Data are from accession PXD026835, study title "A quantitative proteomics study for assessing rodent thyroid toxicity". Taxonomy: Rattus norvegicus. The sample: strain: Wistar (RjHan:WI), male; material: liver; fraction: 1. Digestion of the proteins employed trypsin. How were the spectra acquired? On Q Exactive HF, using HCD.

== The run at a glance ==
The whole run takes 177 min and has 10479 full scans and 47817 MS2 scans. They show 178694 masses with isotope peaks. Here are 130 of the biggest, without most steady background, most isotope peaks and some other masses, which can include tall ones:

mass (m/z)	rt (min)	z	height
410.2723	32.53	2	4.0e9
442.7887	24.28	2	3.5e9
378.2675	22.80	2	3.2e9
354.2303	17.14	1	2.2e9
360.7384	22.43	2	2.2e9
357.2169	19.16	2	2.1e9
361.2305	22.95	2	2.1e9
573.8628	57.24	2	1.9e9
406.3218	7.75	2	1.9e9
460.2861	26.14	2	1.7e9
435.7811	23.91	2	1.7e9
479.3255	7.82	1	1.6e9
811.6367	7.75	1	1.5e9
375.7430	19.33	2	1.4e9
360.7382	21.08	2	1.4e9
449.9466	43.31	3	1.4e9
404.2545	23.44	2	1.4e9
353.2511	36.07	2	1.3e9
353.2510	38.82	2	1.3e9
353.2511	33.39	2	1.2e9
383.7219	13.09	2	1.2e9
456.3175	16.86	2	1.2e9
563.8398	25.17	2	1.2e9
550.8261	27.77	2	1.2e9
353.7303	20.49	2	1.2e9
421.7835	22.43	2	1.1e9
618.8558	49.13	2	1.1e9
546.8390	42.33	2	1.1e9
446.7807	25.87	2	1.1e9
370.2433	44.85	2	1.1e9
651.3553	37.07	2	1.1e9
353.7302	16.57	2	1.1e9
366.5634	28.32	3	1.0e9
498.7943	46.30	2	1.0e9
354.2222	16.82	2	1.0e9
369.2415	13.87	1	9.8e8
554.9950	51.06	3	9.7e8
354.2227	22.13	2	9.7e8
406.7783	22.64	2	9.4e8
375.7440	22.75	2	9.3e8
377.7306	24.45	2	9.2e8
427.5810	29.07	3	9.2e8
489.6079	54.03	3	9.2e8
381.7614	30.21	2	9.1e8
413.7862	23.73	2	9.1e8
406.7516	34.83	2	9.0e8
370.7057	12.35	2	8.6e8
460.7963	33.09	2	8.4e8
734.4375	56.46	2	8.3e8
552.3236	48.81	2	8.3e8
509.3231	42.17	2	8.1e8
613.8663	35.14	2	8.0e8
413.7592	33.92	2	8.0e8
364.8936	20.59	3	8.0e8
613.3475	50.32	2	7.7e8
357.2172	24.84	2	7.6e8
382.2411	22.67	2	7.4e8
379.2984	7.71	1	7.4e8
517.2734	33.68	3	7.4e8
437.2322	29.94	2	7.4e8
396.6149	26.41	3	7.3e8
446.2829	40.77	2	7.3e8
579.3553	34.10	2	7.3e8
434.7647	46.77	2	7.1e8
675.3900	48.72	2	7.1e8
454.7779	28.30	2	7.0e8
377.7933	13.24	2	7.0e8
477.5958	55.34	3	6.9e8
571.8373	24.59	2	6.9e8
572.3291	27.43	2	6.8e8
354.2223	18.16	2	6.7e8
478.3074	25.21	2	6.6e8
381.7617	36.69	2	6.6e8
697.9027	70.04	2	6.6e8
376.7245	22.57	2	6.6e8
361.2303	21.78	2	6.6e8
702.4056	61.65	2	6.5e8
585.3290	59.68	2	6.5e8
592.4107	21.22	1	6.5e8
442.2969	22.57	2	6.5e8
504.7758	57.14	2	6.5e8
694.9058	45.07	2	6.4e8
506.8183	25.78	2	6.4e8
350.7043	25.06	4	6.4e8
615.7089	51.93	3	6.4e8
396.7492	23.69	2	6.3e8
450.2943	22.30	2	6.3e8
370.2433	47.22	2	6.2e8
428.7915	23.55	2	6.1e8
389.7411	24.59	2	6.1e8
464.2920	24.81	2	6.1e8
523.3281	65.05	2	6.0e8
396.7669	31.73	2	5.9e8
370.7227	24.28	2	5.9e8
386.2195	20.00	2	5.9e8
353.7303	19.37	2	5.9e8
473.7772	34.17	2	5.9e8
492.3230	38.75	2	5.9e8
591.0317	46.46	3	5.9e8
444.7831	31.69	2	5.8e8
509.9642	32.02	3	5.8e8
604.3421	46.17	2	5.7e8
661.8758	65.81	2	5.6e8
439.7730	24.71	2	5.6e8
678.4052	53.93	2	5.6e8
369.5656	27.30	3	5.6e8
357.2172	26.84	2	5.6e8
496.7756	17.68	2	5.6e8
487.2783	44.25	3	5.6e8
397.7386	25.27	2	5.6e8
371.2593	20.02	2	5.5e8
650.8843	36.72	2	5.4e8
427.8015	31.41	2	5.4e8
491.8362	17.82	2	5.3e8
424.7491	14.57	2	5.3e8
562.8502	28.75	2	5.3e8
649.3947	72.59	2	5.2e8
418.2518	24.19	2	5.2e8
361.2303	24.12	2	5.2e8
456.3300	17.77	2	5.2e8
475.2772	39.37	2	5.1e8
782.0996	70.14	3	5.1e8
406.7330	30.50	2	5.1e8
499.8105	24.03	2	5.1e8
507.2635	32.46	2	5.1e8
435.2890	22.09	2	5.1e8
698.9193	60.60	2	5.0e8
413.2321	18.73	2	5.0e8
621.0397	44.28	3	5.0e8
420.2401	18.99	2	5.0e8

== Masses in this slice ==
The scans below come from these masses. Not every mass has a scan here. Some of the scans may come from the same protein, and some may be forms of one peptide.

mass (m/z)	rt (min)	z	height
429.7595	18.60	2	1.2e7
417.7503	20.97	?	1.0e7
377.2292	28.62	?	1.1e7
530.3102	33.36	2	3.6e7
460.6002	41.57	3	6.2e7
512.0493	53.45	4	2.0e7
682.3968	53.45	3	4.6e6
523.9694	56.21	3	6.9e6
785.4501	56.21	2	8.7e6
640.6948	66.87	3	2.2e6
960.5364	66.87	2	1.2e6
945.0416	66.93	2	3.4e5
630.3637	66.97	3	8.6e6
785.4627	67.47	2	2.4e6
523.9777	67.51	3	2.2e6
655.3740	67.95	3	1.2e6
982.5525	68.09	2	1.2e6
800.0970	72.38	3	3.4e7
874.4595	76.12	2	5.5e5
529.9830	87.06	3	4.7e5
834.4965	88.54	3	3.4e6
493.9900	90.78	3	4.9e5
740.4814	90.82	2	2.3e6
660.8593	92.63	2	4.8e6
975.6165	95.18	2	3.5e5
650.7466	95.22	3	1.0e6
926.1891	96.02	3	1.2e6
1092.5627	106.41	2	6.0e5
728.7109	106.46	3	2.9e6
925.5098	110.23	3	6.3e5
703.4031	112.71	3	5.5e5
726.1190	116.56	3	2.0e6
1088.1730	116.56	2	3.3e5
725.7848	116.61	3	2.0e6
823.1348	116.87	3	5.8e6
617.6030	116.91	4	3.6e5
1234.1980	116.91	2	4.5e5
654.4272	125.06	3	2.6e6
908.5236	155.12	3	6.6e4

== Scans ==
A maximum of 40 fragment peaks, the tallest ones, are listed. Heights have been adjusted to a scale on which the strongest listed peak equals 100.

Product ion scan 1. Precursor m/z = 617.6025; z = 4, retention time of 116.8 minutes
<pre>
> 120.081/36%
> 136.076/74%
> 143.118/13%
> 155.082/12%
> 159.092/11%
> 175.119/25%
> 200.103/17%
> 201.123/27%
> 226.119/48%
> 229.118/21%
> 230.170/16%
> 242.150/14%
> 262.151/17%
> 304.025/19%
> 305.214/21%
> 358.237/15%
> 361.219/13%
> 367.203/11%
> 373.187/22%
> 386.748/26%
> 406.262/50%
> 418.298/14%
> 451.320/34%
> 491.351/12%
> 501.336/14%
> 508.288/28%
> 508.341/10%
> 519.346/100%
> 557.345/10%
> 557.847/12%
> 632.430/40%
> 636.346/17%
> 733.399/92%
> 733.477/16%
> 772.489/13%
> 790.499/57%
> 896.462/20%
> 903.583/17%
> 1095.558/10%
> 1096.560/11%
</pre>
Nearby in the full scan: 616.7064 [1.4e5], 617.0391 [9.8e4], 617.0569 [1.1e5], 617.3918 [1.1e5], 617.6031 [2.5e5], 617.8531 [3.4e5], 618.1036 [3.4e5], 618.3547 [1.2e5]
Best match: [+304.2071]-TLLTGLLDLQAQYPQFVSR
Match probability: 99%
Alternative assignments: none found
From: 4-aminobutyrate aminotransferase, mitochondrial (Abat, P50554)
Peak assignments:
imm F: 120.081
imm Y: 136.076
y1+: 175.119
internal QA: 200.103
internal LD-CO: 201.123
internal PQ: 226.119
internal LD: 229.118
internal LQ: 242.150
y2+: 262.151
cleaved tag: 305.214
y3+: 361.219
y6++: 367.203
internal PQF: 373.187
b1+: 406.262
a2+: 491.351
b2-H2O+: 501.336
y4+: 508.288
b2+: 519.346
b3+: 632.430
y5+: 636.346
y6+: 733.399
b4+: 733.477
b5-H2O+: 772.489
b5+: 790.499
y7+: 896.462
b6+: 903.583
y9+: 1095.558
y9+ iso1: 1096.560

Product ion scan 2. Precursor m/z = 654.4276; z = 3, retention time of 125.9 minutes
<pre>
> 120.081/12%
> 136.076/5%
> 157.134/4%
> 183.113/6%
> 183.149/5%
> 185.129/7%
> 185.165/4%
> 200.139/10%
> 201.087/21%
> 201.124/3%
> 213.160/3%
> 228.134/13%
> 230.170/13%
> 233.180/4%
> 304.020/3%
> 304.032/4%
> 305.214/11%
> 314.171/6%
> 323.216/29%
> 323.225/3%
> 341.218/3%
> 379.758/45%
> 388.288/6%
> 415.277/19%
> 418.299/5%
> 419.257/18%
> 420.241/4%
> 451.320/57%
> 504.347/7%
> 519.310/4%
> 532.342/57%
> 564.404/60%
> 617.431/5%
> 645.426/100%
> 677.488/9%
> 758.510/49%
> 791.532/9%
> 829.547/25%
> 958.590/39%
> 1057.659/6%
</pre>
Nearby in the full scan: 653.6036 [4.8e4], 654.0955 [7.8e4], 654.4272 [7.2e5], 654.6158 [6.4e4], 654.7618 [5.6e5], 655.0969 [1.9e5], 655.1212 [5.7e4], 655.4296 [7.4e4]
Best match: [+304.2071]-NLLLAEVINIIK[+304.2071]
Match probability: 99%
Alternative assignments: none found
From: 4-aminobutyrate aminotransferase, mitochondrial (Abat, P50554)
Peak assignments:
internal LA-CO: 157.134
internal LA: 185.129
internal VI-CO: 185.165
internal IN-CO: 200.139
internal AE: 201.087
internal VI: 213.160
internal IN: 228.134
cleaved tag: 305.214
internal LAE: 314.171
internal INI: 341.218
b1+: 419.257
y1+: 451.320
a2+: 504.347
b2+: 532.342
y2+: 564.404
a3+: 617.431
b3+: 645.426
y3+: 677.488
b4+: 758.510
y4+: 791.532
b5+: 829.547
b6+: 958.590
b7+: 1057.659

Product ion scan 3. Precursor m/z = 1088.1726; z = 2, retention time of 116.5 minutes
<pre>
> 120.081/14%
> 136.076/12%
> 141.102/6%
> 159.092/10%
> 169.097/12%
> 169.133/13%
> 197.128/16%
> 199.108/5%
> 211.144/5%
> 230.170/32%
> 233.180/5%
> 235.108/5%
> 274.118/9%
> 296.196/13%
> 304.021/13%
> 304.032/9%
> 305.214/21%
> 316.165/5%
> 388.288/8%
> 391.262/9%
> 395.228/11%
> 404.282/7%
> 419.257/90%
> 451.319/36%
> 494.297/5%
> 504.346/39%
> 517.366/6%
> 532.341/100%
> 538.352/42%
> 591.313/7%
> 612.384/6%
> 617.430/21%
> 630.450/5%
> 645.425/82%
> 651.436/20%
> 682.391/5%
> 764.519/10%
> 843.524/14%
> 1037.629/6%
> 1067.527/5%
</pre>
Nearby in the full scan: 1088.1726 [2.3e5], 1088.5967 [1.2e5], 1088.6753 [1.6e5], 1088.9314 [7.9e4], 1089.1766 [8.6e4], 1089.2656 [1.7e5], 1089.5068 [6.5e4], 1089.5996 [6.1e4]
Best match: [+304.2071]-NLLPTPVVSWLISK[+304.2071]
Match probability: 99%
Alternative assignments: none found
From: Flavin-containing monooxygenase 1 (Fmo1, P36365)
Peak assignments:
imm W: 159.092
internal PV-CO: 169.133
internal PV: 197.128
internal PT: 199.108
internal LP: 211.144
internal SW: 274.118
internal PVV: 296.196
cleaved tag: 305.214
a1+: 391.262
internal PTPV: 395.228
b1+: 419.257
y1+: 451.319
internal PTPVV: 494.297
a2+: 504.346
b2+: 532.341
y2+: 538.352
a3+: 617.430
b3+: 645.425
y3+: 651.436
internal PVVSWL: 682.391
y4+: 764.519
b5+: 843.524
y6+: 1037.629

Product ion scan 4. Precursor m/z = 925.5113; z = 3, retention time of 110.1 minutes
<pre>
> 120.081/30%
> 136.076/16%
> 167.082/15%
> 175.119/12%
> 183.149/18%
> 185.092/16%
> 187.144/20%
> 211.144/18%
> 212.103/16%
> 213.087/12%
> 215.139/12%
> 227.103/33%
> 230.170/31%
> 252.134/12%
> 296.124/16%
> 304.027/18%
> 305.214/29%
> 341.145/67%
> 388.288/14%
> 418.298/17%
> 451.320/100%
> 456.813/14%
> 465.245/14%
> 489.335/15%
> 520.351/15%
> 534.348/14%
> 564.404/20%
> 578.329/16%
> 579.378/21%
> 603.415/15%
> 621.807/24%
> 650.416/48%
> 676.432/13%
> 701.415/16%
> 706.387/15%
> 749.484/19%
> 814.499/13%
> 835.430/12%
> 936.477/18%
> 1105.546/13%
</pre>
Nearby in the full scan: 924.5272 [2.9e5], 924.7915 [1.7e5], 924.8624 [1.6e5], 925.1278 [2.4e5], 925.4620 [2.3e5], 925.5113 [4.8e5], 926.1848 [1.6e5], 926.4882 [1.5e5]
Best match: [+304.2071]-C[+57.0215]LQETIQSFTLTNQELLK[+304.2071]
Match probability: 90%
Alternative assignments: none found
From: Transmembrane protein 214 (Tmem214, A1L1L2)
Peak assignments:
imm F: 120.081
cleaved tag: 305.214
y1+: 451.320
b1+: 465.245
y2+: 564.404
b2+: 578.329
b3+: 706.387
b4+: 835.430
b5+: 936.477

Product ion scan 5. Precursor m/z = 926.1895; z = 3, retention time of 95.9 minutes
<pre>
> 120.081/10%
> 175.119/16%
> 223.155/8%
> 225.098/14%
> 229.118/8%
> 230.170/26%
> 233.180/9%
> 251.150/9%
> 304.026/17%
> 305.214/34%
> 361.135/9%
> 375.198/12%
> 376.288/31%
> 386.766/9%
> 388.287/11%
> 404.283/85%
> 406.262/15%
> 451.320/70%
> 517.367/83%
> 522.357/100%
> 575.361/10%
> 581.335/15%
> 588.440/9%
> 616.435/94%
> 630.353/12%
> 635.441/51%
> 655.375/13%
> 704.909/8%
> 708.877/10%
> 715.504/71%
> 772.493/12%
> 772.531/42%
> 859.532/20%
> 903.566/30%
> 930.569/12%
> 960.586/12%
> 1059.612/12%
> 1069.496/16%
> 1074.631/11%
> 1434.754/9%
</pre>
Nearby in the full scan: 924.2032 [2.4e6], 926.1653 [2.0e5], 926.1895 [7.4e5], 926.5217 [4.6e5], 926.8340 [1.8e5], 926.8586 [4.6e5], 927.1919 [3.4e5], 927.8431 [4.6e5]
Best match: [+304.2071]-VLVVGMGNSGTDIAVEASHLAK[+304.2071]
Match probability: 99%
Alternative assignments: none found
From: Flavin-containing monooxygenase 1 (Fmo1, P36365)
Peak assignments:
internal HL-CO: 223.155
internal SH: 225.098
internal DI: 229.118
internal HL: 251.150
cleaved tag: 305.214
internal SGTD: 361.135
a1+: 376.288
b1+: 404.283
y1+: 451.320
b2+: 517.367
y2+: 522.357
a3+: 588.440
b3+: 616.435
y3+: 635.441
b4+: 715.504
y4+: 772.493
b5+: 772.531
y5+: 859.532
b6+: 903.566
y6+: 930.569
b7+: 960.586
y7+: 1059.612
b8+: 1074.631
b12+: 1434.754

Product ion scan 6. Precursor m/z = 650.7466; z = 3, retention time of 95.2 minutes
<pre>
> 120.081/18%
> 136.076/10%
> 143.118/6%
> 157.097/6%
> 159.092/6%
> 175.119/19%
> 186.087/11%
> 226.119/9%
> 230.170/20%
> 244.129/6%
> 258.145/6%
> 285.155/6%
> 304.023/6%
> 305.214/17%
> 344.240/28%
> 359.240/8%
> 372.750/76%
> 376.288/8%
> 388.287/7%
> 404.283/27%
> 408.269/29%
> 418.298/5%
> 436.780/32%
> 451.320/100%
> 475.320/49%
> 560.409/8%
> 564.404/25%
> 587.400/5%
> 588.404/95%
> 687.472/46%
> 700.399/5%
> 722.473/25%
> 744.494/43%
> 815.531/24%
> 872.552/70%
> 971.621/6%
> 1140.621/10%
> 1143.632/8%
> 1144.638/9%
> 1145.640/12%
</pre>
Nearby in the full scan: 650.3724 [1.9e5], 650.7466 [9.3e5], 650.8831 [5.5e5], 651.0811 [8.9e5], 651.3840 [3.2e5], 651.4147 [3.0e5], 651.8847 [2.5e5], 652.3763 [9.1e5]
Best match: [+304.2071]-VAIVGAGVSGLASIK[+304.2071]
Match probability: 99%
Alternative assignments: none found
From: Flavin-containing monooxygenase 1 (Fmo1, P36365)
Peak assignments:
internal VG: 157.097
internal GAG: 186.087
internal GVS-H2O: 226.119
internal GVS: 244.129
internal SGL: 258.145
internal VGAG: 285.155
cleaved tag: 305.214
a1+: 376.288
b1+: 404.283
y1+: 451.320
b2+: 475.320
a3+: 560.409
y2+: 564.404
b3+: 588.404
b4+: 687.472
y4+: 722.473
b5+: 744.494
b6+: 815.531
b7+: 872.552
b8+: 971.621

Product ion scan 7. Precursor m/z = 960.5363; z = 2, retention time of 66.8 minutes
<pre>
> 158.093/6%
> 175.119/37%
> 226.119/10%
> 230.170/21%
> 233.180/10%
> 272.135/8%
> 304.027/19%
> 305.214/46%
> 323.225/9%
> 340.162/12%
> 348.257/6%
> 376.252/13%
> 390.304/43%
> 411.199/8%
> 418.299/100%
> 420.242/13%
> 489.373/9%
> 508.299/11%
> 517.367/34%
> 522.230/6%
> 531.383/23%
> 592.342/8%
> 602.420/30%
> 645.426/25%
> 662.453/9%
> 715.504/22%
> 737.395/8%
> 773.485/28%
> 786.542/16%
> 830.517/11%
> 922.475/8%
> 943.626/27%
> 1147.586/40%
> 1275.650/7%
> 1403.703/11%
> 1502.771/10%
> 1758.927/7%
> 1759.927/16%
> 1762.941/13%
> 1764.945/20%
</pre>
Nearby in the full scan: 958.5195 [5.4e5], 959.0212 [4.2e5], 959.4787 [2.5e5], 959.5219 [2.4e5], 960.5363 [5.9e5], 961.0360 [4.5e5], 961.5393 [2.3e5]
Best match: [+304.2071]-LVQQPQNASTFINR
Match probability: 99%
Alternative assignments: none found
From: 4-aminobutyrate aminotransferase, mitochondrial (Abat, P50554)
Peak assignments:
y1-NH3+: 158.093
y1+: 175.119
internal QP: 226.119
y2-NH3+: 272.135
cleaved tag: 305.214
internal PQN: 340.162
a1+: 390.304
internal PQNA: 411.199
b1+: 418.299
a2+: 489.373
b2+: 517.367
b3+: 645.426
y6+: 737.395
b4+: 773.485
y8+: 922.475
y10+: 1147.586
y11+: 1275.650
y12+: 1403.703
y13+: 1502.771

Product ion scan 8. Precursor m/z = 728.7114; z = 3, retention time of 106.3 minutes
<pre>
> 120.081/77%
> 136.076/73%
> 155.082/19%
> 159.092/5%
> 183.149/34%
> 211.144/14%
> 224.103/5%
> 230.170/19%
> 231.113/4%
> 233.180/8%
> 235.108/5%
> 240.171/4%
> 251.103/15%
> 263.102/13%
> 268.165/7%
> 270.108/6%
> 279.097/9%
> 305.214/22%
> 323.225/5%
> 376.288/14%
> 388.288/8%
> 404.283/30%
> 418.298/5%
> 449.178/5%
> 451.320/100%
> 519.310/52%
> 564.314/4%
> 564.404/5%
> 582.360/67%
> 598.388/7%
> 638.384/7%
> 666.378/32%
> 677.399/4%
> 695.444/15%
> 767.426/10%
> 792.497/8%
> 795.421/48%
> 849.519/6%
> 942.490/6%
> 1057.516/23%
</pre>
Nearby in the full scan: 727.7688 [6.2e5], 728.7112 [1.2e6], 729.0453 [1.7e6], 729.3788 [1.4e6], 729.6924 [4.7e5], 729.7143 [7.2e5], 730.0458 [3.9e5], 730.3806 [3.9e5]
Best match: [+304.2071]-VDFEFDYDGPLMK[+304.2071]
Match probability: 99%
Alternative assignments: none found
From: 4-aminobutyrate aminotransferase, mitochondrial (Abat, P50554)
Peak assignments:
imm F: 120.081
imm Y: 136.076
internal GP: 155.082
internal PL-CO: 183.149
internal PL: 211.144
internal DF-CO: 235.108
internal DY-CO: 251.103
internal DF: 263.102
internal GPL: 268.165
internal DGP: 270.108
internal DY: 279.097
cleaved tag: 305.214
a1+: 376.288
b1+: 404.283
y1+: 451.320
b2+: 519.310
y7++: 564.314
y2+: 582.360
a3+: 638.384
b3+: 666.378
y3+: 695.444
a4+: 767.426
y4+: 792.497
b4+: 795.421
y5+: 849.519
b5+: 942.490
b6+: 1057.516

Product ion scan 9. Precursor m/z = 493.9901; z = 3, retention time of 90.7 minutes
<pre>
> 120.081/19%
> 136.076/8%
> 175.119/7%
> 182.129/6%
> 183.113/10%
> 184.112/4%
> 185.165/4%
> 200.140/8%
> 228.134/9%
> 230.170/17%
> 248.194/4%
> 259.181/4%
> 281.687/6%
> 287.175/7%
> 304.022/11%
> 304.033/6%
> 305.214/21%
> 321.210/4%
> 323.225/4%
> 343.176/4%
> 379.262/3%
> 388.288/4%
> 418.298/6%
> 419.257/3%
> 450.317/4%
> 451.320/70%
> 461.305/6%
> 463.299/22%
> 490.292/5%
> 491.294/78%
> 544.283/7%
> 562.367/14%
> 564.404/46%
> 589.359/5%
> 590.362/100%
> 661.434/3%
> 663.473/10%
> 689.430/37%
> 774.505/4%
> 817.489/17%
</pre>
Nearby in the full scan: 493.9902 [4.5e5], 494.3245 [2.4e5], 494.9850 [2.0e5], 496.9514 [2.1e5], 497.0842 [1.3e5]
Best match: [+304.2071]-WVVQVLK[+304.2071]
Match probability: 99%
Alternative assignments: none found
From: Flavin-containing monooxygenase 1 (Fmo1, P36365)
Peak assignments:
internal VQ-CO: 200.140
internal VQ: 228.134
cleaved tag: 305.214
y1+: 451.320
a1+: 463.299
b1+: 491.294
a2+: 562.367
y2+: 564.404
b2+: 590.362
a3+: 661.434
y3+: 663.473
b3+: 689.430
y4-NH3+: 774.505
b4+: 817.489

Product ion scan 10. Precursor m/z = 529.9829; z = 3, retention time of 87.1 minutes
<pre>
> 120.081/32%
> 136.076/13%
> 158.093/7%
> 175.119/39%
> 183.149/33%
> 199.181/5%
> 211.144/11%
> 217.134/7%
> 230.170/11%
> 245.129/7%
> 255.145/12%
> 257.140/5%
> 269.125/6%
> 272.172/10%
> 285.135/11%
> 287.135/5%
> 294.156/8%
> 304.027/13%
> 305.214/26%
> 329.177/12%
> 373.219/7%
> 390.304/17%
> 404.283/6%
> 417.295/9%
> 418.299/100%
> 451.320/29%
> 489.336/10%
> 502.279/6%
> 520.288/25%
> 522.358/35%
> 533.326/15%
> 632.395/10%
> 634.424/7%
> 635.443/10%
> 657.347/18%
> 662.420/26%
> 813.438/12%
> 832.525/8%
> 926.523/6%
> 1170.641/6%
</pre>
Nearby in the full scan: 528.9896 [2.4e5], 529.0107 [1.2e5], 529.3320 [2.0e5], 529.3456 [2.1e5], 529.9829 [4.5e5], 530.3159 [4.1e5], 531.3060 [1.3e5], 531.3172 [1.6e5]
Best match: [+304.2071]-LPFLGVHFTPR
Match probability: 99%
Alternative assignments: none found
From: L-2-hydroxyglutarate dehydrogenase, mitochondrial (L2hgdh, D3ZVS2)
Peak assignments:
imm F: 120.081
y1-NH3+: 158.093
y1+: 175.119
internal PF-CO: 217.134
internal PF: 245.129
y2-NH3+: 255.145
internal HF-CO: 257.140
y2+: 272.172
internal HF: 285.135
internal GVH: 294.156
cleaved tag: 305.214
y5++: 329.177
y3+: 373.219
a1+: 390.304
b1+: 418.299
y4-H2O+: 502.279
y4+: 520.288
a3+: 634.424
y5+: 657.347
b3+: 662.420
y7+: 813.438
b5+: 832.525
y8+: 926.523
y10+: 1170.641

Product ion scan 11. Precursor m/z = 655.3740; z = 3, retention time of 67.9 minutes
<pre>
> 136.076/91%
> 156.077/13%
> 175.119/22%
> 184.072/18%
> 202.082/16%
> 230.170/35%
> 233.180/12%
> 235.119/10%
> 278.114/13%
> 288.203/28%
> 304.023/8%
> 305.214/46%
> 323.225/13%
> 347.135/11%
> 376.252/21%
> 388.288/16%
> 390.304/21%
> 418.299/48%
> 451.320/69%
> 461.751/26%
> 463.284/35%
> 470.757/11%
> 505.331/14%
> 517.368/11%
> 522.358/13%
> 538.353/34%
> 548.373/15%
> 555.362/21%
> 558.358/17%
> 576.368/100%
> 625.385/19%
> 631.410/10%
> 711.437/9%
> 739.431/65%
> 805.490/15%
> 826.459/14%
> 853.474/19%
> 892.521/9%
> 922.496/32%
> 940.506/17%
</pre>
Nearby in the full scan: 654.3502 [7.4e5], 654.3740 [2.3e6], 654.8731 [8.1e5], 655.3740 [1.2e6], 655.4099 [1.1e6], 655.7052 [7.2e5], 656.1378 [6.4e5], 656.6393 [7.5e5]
Best match: [+304.2071]-ASLYNSVVSNSSK[+304.2071]
Match probability: 90%
Alternative assignments: none found
From: Flavin-containing monooxygenase 1 (Fmo1, P36365)
Peak assignments:
imm Y: 136.076
internal NS-H2O: 184.072
internal NS: 202.082
internal YN: 278.114
cleaved tag: 305.214
b1+: 376.252
y1+: 451.320
b2+: 463.284
y2+: 538.353
a3+: 548.373
b3-H2O+: 558.358
b3+: 576.368
y3+: 625.385
a4+: 711.437
b4+: 739.431
y5+: 826.459
b5+: 853.474
b6-H2O+: 922.496
b6+: 940.506

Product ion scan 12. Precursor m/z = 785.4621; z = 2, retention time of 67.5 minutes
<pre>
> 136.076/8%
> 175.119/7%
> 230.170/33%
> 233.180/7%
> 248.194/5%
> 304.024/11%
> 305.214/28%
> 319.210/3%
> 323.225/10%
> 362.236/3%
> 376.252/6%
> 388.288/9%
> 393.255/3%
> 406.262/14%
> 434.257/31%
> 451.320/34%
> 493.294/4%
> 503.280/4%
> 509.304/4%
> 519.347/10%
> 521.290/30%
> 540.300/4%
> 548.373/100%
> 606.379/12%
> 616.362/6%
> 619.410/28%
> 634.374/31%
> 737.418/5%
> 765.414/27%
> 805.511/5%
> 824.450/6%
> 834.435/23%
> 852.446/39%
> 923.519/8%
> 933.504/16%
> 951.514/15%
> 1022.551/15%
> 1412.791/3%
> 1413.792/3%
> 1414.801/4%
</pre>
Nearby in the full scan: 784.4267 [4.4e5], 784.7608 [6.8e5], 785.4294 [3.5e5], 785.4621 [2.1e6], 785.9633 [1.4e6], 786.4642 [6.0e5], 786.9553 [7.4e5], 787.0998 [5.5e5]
Best match: [+304.2071]-ESLMSVAPK[+304.2071]
Match probability: 99%
Alternative assignments: none found
From: 4-aminobutyrate aminotransferase, mitochondrial (Abat, P50554)
Peak assignments:
cleaved tag: 305.214
a1+: 406.262
b1+: 434.257
y1+: 451.320
a2+: 493.294
b2-H2O+: 503.280
b2+: 521.290
y2+: 548.373
a3+: 606.379
b3-H2O+: 616.362
y3+: 619.410
b3+: 634.374
a4+: 737.418
b4+: 765.414
y5+: 805.511
a5+: 824.450
b5-H2O+: 834.435
b5+: 852.446
a6+: 923.519
b6-H2O+: 933.504
b6+: 951.514
b7+: 1022.551

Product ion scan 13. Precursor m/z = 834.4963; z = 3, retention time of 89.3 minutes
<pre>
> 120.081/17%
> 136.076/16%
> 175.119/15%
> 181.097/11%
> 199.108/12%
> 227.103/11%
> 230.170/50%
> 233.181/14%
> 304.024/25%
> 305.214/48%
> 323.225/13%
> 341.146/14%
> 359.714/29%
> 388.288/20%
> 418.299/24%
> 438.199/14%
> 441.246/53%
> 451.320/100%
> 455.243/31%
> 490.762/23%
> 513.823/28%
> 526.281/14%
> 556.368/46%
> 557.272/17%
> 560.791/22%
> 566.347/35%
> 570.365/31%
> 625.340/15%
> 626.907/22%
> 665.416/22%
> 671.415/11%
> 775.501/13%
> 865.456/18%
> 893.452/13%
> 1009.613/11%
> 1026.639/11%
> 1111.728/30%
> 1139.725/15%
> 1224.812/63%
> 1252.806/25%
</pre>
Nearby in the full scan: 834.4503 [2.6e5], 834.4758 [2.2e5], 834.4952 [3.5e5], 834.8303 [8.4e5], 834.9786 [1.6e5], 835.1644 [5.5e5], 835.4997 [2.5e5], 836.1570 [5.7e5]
Best match: [+304.2071]-INRPALGILPPENFVDK[+304.2071]
Match probability: 90%
Alternative assignments: none found
From: 4-aminobutyrate aminotransferase, mitochondrial (Abat, P50554)
Peak assignments:
imm F: 120.081
cleaved tag: 305.214
internal PEN: 341.146
b1+: 418.299
internal PPEN: 438.199
y1+: 451.320
b7++: 513.823
y2+: 566.347
b8++: 570.365
y8++: 625.340
b9++: 626.907
y3+: 665.416
b3-NH3+: 671.415
b7-NH3+: 1009.613
b7+: 1026.639
a8+: 1111.728
b8+: 1139.725
a9+: 1224.812
b9+: 1252.806

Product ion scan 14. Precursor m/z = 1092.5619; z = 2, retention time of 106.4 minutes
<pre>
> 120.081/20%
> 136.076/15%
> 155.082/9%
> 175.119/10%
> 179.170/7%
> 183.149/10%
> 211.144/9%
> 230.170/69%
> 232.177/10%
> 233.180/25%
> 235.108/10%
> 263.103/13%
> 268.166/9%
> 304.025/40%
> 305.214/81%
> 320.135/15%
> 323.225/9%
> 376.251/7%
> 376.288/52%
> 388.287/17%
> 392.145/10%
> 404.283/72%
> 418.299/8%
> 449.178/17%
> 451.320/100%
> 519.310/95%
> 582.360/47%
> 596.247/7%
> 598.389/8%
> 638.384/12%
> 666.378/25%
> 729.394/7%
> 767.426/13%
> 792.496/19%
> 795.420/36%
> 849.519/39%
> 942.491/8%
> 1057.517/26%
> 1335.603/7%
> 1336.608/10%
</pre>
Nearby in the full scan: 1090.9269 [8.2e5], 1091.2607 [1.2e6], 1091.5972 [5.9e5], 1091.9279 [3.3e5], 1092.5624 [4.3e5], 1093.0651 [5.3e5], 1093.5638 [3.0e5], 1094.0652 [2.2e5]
The same neutral mass as scan 8, at another charge and at about the same time. The peaks in common include scan 8's b3+, b4+, b5+, b6+, y1+, y2+, y4+ and y5+.
Best match: [+304.2071]-VDFEFDYDGPLMK[+304.2071]
Match probability: 99%
Alternative assignments: none found
From: 4-aminobutyrate aminotransferase, mitochondrial (Abat, P50554)
Peak assignments:
imm F: 120.081
imm Y: 136.076
internal GP: 155.082
internal PL-CO: 183.149
internal PL: 211.144
internal DF-CO: 235.108
internal DF: 263.103
internal GPL: 268.166
cleaved tag: 305.214
a1+: 376.288
internal DFE: 392.145
b1+: 404.283
y1+: 451.320
b2+: 519.310
y2+: 582.360
a3+: 638.384
b3+: 666.378
a4+: 767.426
y4+: 792.496
b4+: 795.420
y5+: 849.519
b5+: 942.491
b6+: 1057.517
b8+: 1335.603
b8+ iso1: 1336.608

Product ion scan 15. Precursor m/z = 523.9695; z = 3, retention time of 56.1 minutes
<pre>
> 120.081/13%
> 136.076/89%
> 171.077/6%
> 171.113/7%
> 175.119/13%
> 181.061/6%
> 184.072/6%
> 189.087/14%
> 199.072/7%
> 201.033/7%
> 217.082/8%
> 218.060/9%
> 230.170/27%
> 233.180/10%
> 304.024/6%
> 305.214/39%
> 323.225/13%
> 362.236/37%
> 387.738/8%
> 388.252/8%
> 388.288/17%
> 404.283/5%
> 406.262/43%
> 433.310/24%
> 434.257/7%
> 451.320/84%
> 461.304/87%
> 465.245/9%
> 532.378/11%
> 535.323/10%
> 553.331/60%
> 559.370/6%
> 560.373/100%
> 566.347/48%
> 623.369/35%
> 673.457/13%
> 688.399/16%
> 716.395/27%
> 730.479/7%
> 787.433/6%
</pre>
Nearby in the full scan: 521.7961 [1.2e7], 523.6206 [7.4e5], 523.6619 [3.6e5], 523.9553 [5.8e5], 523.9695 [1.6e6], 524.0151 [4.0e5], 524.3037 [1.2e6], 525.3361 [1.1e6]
Best match: [+304.2071]-GVVLGGC[+57.0215]GDK[+304.2071]
Match probability: 99%
Alternative assignments: none found
From: 4-aminobutyrate aminotransferase, mitochondrial (Abat, P50554)
Peak assignments:
internal LG: 171.113
internal GC[+57.0215]: 218.060
cleaved tag: 305.214
b1+: 362.236
a2+: 433.310
y1+: 451.320
b2+: 461.304
a3+: 532.378
b3+: 560.373
y2+: 566.347
y3+: 623.369
b4+: 673.457
b5+: 730.479

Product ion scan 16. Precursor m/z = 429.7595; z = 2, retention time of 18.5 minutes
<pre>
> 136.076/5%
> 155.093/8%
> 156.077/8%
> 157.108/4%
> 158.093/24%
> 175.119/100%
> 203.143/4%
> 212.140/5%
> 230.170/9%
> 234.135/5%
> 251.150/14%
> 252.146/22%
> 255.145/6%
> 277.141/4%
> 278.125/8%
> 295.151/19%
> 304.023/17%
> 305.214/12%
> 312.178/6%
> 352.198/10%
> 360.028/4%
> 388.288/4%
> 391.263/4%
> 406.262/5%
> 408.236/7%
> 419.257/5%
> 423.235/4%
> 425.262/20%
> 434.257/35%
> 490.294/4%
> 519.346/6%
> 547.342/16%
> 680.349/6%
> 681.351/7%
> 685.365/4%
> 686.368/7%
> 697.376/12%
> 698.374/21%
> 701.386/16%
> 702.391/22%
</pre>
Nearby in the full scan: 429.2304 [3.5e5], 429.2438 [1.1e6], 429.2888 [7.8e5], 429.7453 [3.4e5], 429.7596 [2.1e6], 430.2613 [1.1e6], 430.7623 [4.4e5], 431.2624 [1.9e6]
Best match: not identified

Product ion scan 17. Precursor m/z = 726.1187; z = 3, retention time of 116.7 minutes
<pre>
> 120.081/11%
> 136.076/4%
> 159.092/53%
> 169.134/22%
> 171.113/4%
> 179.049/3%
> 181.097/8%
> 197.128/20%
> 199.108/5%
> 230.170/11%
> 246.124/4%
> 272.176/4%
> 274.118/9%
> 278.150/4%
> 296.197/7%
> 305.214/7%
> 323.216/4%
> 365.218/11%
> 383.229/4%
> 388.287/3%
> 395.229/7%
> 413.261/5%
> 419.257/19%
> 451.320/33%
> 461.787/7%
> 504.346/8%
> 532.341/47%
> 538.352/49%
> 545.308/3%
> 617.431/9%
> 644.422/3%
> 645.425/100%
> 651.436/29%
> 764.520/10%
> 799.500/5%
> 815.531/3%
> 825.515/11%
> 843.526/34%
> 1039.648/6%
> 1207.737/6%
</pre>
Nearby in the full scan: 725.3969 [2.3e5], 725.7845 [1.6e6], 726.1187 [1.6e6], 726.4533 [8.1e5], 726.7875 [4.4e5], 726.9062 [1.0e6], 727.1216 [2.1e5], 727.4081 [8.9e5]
Best match: [+304.2071]-NLLPTPVVSWLISK[+304.2071] picked at isotope +1
Match probability: 99%
Alternative assignments: none found
From: Flavin-containing monooxygenase 1 (Fmo1, P36365)
Peak assignments:
imm W: 159.092
internal PV-CO: 169.134
internal PT-CO: 171.113
internal PT-H2O: 181.097
internal PV: 197.128
internal PT: 199.108
internal SW-CO: 246.124
internal SW: 274.118
internal PVV: 296.197
cleaved tag: 305.214
internal PVVS: 383.229
internal PTPV: 395.229
b1+: 419.257
y1+: 451.320
a2+: 504.346
b2+: 532.341
y2+: 538.352
a3+: 617.431
b3+: 645.425
y3+: 651.436
y4+: 764.520
a5+: 815.531
b5-H2O+: 825.515
b5+: 843.526
b7+: 1039.648
b9-H2O+: 1207.737

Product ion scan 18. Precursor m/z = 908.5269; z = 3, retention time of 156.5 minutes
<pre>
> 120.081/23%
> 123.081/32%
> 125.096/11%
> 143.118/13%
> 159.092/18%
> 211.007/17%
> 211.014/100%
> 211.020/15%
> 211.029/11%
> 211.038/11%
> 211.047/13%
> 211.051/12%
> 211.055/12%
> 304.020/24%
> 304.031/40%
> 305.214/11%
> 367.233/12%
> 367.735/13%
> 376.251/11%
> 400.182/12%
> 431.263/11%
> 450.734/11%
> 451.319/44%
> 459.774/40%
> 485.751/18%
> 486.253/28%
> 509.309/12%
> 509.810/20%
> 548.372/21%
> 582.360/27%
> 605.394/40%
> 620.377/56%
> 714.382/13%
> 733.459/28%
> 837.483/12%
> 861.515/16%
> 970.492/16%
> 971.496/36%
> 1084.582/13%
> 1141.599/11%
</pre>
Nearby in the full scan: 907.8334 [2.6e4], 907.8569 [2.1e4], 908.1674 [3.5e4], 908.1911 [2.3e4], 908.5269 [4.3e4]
Best match: none found

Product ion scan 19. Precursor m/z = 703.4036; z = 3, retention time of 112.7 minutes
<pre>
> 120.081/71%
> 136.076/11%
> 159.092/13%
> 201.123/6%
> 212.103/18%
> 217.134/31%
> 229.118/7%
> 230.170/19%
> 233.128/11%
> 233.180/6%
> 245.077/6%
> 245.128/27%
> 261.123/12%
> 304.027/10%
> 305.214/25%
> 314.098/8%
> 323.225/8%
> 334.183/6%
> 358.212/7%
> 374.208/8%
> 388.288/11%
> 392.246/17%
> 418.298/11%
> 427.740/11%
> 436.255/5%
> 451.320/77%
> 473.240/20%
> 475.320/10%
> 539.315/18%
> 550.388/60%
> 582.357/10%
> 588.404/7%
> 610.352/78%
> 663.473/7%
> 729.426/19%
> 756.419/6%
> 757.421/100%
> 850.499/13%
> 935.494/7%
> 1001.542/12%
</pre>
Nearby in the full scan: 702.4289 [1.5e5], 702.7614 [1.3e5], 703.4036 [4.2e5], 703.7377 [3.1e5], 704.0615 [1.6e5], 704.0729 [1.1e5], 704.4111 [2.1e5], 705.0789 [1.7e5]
Best match: [+304.2071]-SFAFPFLDESIVK[+304.2071]
Match probability: 99%
Alternative assignments: none found
From: Flavin-containing monooxygenase 1 (Fmo1, P36365)
Peak assignments:
imm F: 120.081
internal SI: 201.123
internal FP-CO: 217.134
internal LD: 229.118
internal DE: 245.077
internal FP: 245.128
cleaved tag: 305.214
internal PFL: 358.212
b1+: 392.246
y1+: 451.320
internal PFLD: 473.240
b2+: 539.315
y2+: 550.388
a3+: 582.357
b3+: 610.352
y3+: 663.473
a4+: 729.426
b4+: 757.421
b6+: 1001.542

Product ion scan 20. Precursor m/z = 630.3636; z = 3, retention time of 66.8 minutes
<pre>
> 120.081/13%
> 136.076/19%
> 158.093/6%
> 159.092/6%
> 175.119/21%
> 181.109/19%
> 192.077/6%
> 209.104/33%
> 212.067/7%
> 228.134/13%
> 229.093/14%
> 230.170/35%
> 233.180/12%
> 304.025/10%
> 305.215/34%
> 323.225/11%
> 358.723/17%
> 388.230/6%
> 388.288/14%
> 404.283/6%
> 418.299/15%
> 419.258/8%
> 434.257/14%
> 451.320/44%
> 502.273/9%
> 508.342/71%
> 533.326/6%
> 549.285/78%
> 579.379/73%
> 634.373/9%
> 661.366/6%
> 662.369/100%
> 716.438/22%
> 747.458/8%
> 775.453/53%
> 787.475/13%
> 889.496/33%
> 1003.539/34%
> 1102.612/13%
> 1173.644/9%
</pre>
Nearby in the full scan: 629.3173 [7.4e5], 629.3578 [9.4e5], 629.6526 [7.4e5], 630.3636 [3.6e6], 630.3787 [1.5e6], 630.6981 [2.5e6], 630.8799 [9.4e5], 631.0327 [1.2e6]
Best match: [+304.2071]-EDLLNNVAHAGK[+304.2071]
Match probability: 99%
Alternative assignments: none found
From: 4-aminobutyrate aminotransferase, mitochondrial (Abat, P50554)
Peak assignments:
internal AH-CO: 181.109
internal AH: 209.104
internal LN: 228.134
internal NN: 229.093
cleaved tag: 305.215
y4++: 358.723
b1+: 434.257
y1+: 451.320
y2+: 508.342
b2+: 549.285
y3+: 579.379
a3+: 634.373
b3+: 662.369
y4+: 716.438
a4+: 747.458
b4+: 775.453
y5+: 787.475
b5+: 889.496
b6+: 1003.539
b7+: 1102.612
b8+: 1173.644

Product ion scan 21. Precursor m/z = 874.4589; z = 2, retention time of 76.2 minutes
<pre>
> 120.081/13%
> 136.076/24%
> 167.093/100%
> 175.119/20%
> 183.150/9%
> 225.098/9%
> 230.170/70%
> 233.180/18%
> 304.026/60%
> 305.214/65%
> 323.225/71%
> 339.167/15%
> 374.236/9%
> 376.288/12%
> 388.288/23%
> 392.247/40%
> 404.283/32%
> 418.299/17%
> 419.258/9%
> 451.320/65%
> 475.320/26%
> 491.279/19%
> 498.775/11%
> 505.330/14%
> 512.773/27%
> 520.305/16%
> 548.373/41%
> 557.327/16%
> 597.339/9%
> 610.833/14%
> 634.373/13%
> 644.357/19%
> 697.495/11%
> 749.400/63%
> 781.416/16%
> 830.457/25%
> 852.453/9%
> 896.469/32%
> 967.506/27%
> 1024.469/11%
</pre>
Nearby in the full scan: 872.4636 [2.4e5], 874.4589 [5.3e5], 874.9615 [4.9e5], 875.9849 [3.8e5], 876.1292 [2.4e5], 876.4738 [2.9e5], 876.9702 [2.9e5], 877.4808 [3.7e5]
Best match: [+304.2071]-GEMTWDC[+57.0215]IK[+304.2071]
Match probability: 20%
Alternative assignments: [+304.2071]-GGTGPTMRMPPWR, probability 20%
From: Transmembrane protein 214 (Tmem214, A1L1L2), if the peptide is right
Peak assignments, taking the likeliest candidate:
cleaved tag: 305.214
y1+: 451.320
b2+: 491.279
b6+: 1024.469

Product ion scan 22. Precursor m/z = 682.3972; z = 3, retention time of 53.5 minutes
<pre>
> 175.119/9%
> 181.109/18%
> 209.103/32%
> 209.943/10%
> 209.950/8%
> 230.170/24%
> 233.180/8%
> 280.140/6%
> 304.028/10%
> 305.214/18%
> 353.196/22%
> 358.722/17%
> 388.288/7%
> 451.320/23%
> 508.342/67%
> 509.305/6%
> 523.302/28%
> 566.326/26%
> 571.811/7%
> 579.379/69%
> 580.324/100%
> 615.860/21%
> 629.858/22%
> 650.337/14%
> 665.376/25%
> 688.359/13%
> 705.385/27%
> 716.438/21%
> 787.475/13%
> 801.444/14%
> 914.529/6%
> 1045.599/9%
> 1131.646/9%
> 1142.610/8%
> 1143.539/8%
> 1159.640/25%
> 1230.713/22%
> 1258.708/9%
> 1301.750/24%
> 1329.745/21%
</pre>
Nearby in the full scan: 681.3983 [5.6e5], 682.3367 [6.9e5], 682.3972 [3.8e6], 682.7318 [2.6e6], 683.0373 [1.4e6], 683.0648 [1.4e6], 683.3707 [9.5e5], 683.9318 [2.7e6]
Relative to scan 20, this peptide measures about 156.10 Da heavier. Shared peaks include that scan's y1+, y2+, y3+, y4+, y4++ and y5+. Moved by the same mass: scan 20's b2+ to 705.385 (b3+ here), b5+ to 1045.599 (b6+ here), b6+ to 1159.640 (b7+ here), b7+ to 1258.708 (b8+ here), b8+ to 1329.745 (b9+ here).
Best match: [+304.2071]-REDLLNNVAHAGK[+304.2071]
Match probability: 99%
Alternative assignments: none found
From: 4-aminobutyrate aminotransferase, mitochondrial (Abat, P50554)
Peak assignments:
internal AH-CO: 181.109
internal AH: 209.103
internal AHA: 280.140
cleaved tag: 305.214
b3++: 353.196
y4++: 358.722
y1+: 451.320
y2+: 508.342
b6++: 523.302
b7-NH3++: 571.811
y3+: 579.379
b7++: 580.324
b8++: 629.858
b9++: 665.376
b3-NH3+: 688.359
b3+: 705.385
y4+: 716.438
y5+: 787.475
b4-NH3+: 801.444
b5-NH3+: 914.529
b6+: 1045.599
a7+: 1131.646
b7-NH3+: 1142.610
b7+: 1159.640
a8+: 1230.713
b8+: 1258.708
a9+: 1301.750
b9+: 1329.745

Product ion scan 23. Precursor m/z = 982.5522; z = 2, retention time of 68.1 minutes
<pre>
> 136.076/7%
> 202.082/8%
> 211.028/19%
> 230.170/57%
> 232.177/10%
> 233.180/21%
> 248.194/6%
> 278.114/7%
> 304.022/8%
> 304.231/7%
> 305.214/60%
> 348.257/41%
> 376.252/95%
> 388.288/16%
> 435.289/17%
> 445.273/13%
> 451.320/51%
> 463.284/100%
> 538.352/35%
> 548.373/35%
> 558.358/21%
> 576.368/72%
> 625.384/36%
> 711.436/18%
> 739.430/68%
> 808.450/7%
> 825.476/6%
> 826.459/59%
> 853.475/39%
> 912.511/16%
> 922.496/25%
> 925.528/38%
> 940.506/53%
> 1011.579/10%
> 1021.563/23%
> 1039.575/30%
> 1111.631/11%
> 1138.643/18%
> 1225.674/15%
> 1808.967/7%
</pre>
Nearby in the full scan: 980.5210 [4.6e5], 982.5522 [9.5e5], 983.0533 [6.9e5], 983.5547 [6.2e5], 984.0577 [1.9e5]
Same neutral mass as scan 11, in a different charge state and at about the same time. Recurring here: scan 11's b3+, b4+, b5+, b6+, y1+, y2+, y3+ and y5+.
Best match: [+304.2071]-ASLYNSVVSNSSK[+304.2071]
Match probability: 99%
Alternative assignments: none found
From: Flavin-containing monooxygenase 1 (Fmo1, P36365)
Peak assignments:
imm Y: 136.076
internal NS: 202.082
internal YN: 278.114
cleaved tag: 305.214
a1+: 348.257
b1+: 376.252
a2+: 435.289
b2-H2O+: 445.273
y1+: 451.320
b2+: 463.284
y2+: 538.352
a3+: 548.373
b3-H2O+: 558.358
b3+: 576.368
y3+: 625.384
a4+: 711.436
b4+: 739.430
y5-H2O+: 808.450
a5+: 825.476
y5+: 826.459
b5+: 853.475
a6+: 912.511
b6-H2O+: 922.496
y6+: 925.528
b6+: 940.506
a7+: 1011.579
b7-H2O+: 1021.563
b7+: 1039.575
y8+: 1111.631
b8+: 1138.643
b9+: 1225.674

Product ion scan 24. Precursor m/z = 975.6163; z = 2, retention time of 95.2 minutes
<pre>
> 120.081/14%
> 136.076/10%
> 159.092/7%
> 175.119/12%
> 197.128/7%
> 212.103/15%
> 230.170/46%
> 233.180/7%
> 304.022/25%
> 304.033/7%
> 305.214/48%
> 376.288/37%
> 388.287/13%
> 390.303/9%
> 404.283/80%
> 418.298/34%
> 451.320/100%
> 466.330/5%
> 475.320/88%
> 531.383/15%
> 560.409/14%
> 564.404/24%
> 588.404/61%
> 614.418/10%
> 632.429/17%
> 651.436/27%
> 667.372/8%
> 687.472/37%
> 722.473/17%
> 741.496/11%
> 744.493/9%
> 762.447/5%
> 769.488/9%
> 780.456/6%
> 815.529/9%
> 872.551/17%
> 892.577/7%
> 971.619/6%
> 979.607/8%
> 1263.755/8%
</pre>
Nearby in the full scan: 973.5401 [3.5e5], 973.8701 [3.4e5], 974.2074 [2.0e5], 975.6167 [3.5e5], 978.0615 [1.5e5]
The same neutral mass as scan 6, in a different charge state and at about the same time. The peaks in common include scan 6's b4+, b5+, b6+, b7+, b8+, y1+, y2+ and y4+.
Best match: [+304.2071]-VAIVGAGVSGLASIK[+304.2071]
Match probability: 99%
Alternative assignments: none found
From: Flavin-containing monooxygenase 1 (Fmo1, P36365)
Peak assignments:
cleaved tag: 305.214
a1+: 376.288
b1+: 404.283
y1+: 451.320
b2+: 475.320
a3+: 560.409
y2+: 564.404
b3+: 588.404
y3+: 651.436
b4+: 687.472
y4+: 722.473
b5+: 744.493
b6+: 815.529
b7+: 872.551
y6+: 892.577
b8+: 971.619
y7+: 979.607
y11+: 1263.755

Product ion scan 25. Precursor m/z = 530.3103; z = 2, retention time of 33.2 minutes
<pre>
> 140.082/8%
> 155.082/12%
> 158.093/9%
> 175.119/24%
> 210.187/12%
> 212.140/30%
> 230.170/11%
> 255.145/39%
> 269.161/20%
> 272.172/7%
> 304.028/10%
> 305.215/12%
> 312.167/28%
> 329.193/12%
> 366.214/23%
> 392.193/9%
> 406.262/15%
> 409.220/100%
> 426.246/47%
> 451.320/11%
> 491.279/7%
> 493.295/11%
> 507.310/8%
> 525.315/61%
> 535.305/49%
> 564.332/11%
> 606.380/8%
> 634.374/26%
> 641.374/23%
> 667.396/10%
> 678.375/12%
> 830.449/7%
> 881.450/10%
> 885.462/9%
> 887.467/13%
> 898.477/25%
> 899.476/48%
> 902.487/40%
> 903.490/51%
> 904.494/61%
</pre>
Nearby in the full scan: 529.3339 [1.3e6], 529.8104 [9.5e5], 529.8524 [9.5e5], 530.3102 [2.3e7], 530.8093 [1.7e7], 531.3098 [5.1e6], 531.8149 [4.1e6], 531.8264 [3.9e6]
Best match: [+304.2071]-TEVPGPR
Match probability: 99%
Alternative assignments: none found
From: 4-aminobutyrate aminotransferase, mitochondrial (Abat, P50554)
Peak assignments:
internal PG: 155.082
y1-NH3+: 158.093
y1+: 175.119
y2-NH3+: 255.145
y2+: 272.172
cleaved tag: 305.215
y3-NH3+: 312.167
y3+: 329.193
b1+: 406.262
y4-NH3+: 409.220
y4+: 426.246
a2+: 507.310
y5+: 525.315
b2+: 535.305
a3+: 606.380
b3+: 634.374

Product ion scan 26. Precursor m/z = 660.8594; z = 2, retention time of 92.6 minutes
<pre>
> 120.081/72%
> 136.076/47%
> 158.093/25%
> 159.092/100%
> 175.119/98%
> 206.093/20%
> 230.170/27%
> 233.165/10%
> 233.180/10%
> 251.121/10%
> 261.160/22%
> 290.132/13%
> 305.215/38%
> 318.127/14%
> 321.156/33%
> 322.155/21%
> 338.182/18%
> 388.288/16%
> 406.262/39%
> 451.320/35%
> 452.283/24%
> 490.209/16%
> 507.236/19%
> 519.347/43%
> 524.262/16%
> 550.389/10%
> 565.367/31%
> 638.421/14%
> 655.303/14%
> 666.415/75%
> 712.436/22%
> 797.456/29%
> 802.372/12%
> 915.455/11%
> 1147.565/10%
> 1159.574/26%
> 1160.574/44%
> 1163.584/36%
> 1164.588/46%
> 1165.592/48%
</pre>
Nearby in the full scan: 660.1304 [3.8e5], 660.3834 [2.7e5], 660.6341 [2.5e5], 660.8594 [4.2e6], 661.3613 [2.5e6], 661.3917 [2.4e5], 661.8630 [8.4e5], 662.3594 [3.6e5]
Best match: [+304.2071]-TIFMWYR
Match probability: 99%
Alternative assignments: none found
From: 4-aminobutyrate aminotransferase, mitochondrial (Abat, P50554)
Peak assignments:
imm F: 120.081
imm Y: 136.076
y1-NH3+: 158.093
imm W: 159.092
y1+: 175.119
internal IF-CO: 233.165
internal IF: 261.160
internal MW-CO: 290.132
cleaved tag: 305.215
internal MW: 318.127
y2-NH3+: 321.156
y2+: 338.182
b1+: 406.262
y3-NH3+: 507.236
b2+: 519.347
y3+: 524.262
a3+: 638.421
y4+: 655.303
b3+: 666.415
b4+: 797.456
y5+: 802.372
y6+: 915.455

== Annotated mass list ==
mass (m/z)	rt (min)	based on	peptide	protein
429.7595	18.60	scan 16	not assigned	-
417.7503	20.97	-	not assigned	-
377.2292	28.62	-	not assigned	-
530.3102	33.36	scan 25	[+304.2071]-TEVPGPR	Abat
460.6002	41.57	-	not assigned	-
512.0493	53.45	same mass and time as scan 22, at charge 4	[+304.2071]-REDLLNNVAHAGK[+304.2071]	Abat
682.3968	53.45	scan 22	[+304.2071]-REDLLNNVAHAGK[+304.2071]	Abat
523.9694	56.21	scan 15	[+304.2071]-GVVLGGC[+57.0215]GDK[+304.2071]	Abat
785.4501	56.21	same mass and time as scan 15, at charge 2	[+304.2071]-GVVLGGC[+57.0215]GDK[+304.2071]	Abat
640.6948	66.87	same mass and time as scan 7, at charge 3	[+304.2071]-LVQQPQNASTFINR	Abat
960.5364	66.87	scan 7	[+304.2071]-LVQQPQNASTFINR	Abat
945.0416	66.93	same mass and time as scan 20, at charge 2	[+304.2071]-EDLLNNVAHAGK[+304.2071]	Abat
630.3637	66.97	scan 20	[+304.2071]-EDLLNNVAHAGK[+304.2071]	Abat
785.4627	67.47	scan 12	[+304.2071]-ESLMSVAPK[+304.2071]	Abat
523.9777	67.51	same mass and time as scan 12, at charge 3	[+304.2071]-ESLMSVAPK[+304.2071]	Abat
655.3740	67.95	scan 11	[+304.2071]-ASLYNSVVSNSSK[+304.2071]	Fmo1
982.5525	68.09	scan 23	[+304.2071]-ASLYNSVVSNSSK[+304.2071]	Fmo1
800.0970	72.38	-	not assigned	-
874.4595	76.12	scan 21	[+304.2071]-GEMTWDC[+57.0215]IK[+304.2071] (only a guess)	Tmem214, if the peptide is right
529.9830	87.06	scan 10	[+304.2071]-LPFLGVHFTPR	L2hgdh
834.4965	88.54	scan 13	[+304.2071]-INRPALGILPPENFVDK[+304.2071]	Abat
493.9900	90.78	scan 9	[+304.2071]-WVVQVLK[+304.2071]	Fmo1
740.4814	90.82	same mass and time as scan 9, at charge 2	[+304.2071]-WVVQVLK[+304.2071]	Fmo1
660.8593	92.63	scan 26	[+304.2071]-TIFMWYR	Abat
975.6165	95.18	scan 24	[+304.2071]-VAIVGAGVSGLASIK[+304.2071]	Fmo1
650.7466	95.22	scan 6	[+304.2071]-VAIVGAGVSGLASIK[+304.2071]	Fmo1
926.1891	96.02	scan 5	[+304.2071]-VLVVGMGNSGTDIAVEASHLAK[+304.2071]	Fmo1
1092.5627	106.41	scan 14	[+304.2071]-VDFEFDYDGPLMK[+304.2071]	Abat
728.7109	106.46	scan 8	[+304.2071]-VDFEFDYDGPLMK[+304.2071]	Abat
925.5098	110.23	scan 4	[+304.2071]-C[+57.0215]LQETIQSFTLTNQELLK[+304.2071]	Tmem214
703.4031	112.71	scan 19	[+304.2071]-SFAFPFLDESIVK[+304.2071]	Fmo1
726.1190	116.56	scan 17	[+304.2071]-NLLPTPVVSWLISK[+304.2071] picked at isotope +1	Fmo1
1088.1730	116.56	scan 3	[+304.2071]-NLLPTPVVSWLISK[+304.2071]	Fmo1
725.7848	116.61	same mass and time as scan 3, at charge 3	[+304.2071]-NLLPTPVVSWLISK[+304.2071]	Fmo1
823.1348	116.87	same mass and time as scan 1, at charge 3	[+304.2071]-TLLTGLLDLQAQYPQFVSR	Abat
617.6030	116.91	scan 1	[+304.2071]-TLLTGLLDLQAQYPQFVSR	Abat
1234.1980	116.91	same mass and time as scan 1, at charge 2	[+304.2071]-TLLTGLLDLQAQYPQFVSR	Abat
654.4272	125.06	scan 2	[+304.2071]-NLLLAEVINIIK[+304.2071]	Abat
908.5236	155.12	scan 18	not assigned	-

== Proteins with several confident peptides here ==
- Scans 1, 2, 7, 8, 12, 13, 14, 15, 20, 22, 25 and 26: 11 peptides of 4-aminobutyrate aminotransferase, mitochondrial (Abat, P50554). These scans cover residues 35-54, 115-142, 145-153, 174-180, 389-432 and 461-470 of its 500 residues.
- Scans 3, 5, 6, 9, 11, 17, 19, 23 and 24: 6 peptides of Flavin-containing monooxygenase 1 (Fmo1, P36365). These scans cover residues 5-19, 52-64, 187-208, 245-258, 332-344 and 388-394 of its 532 residues.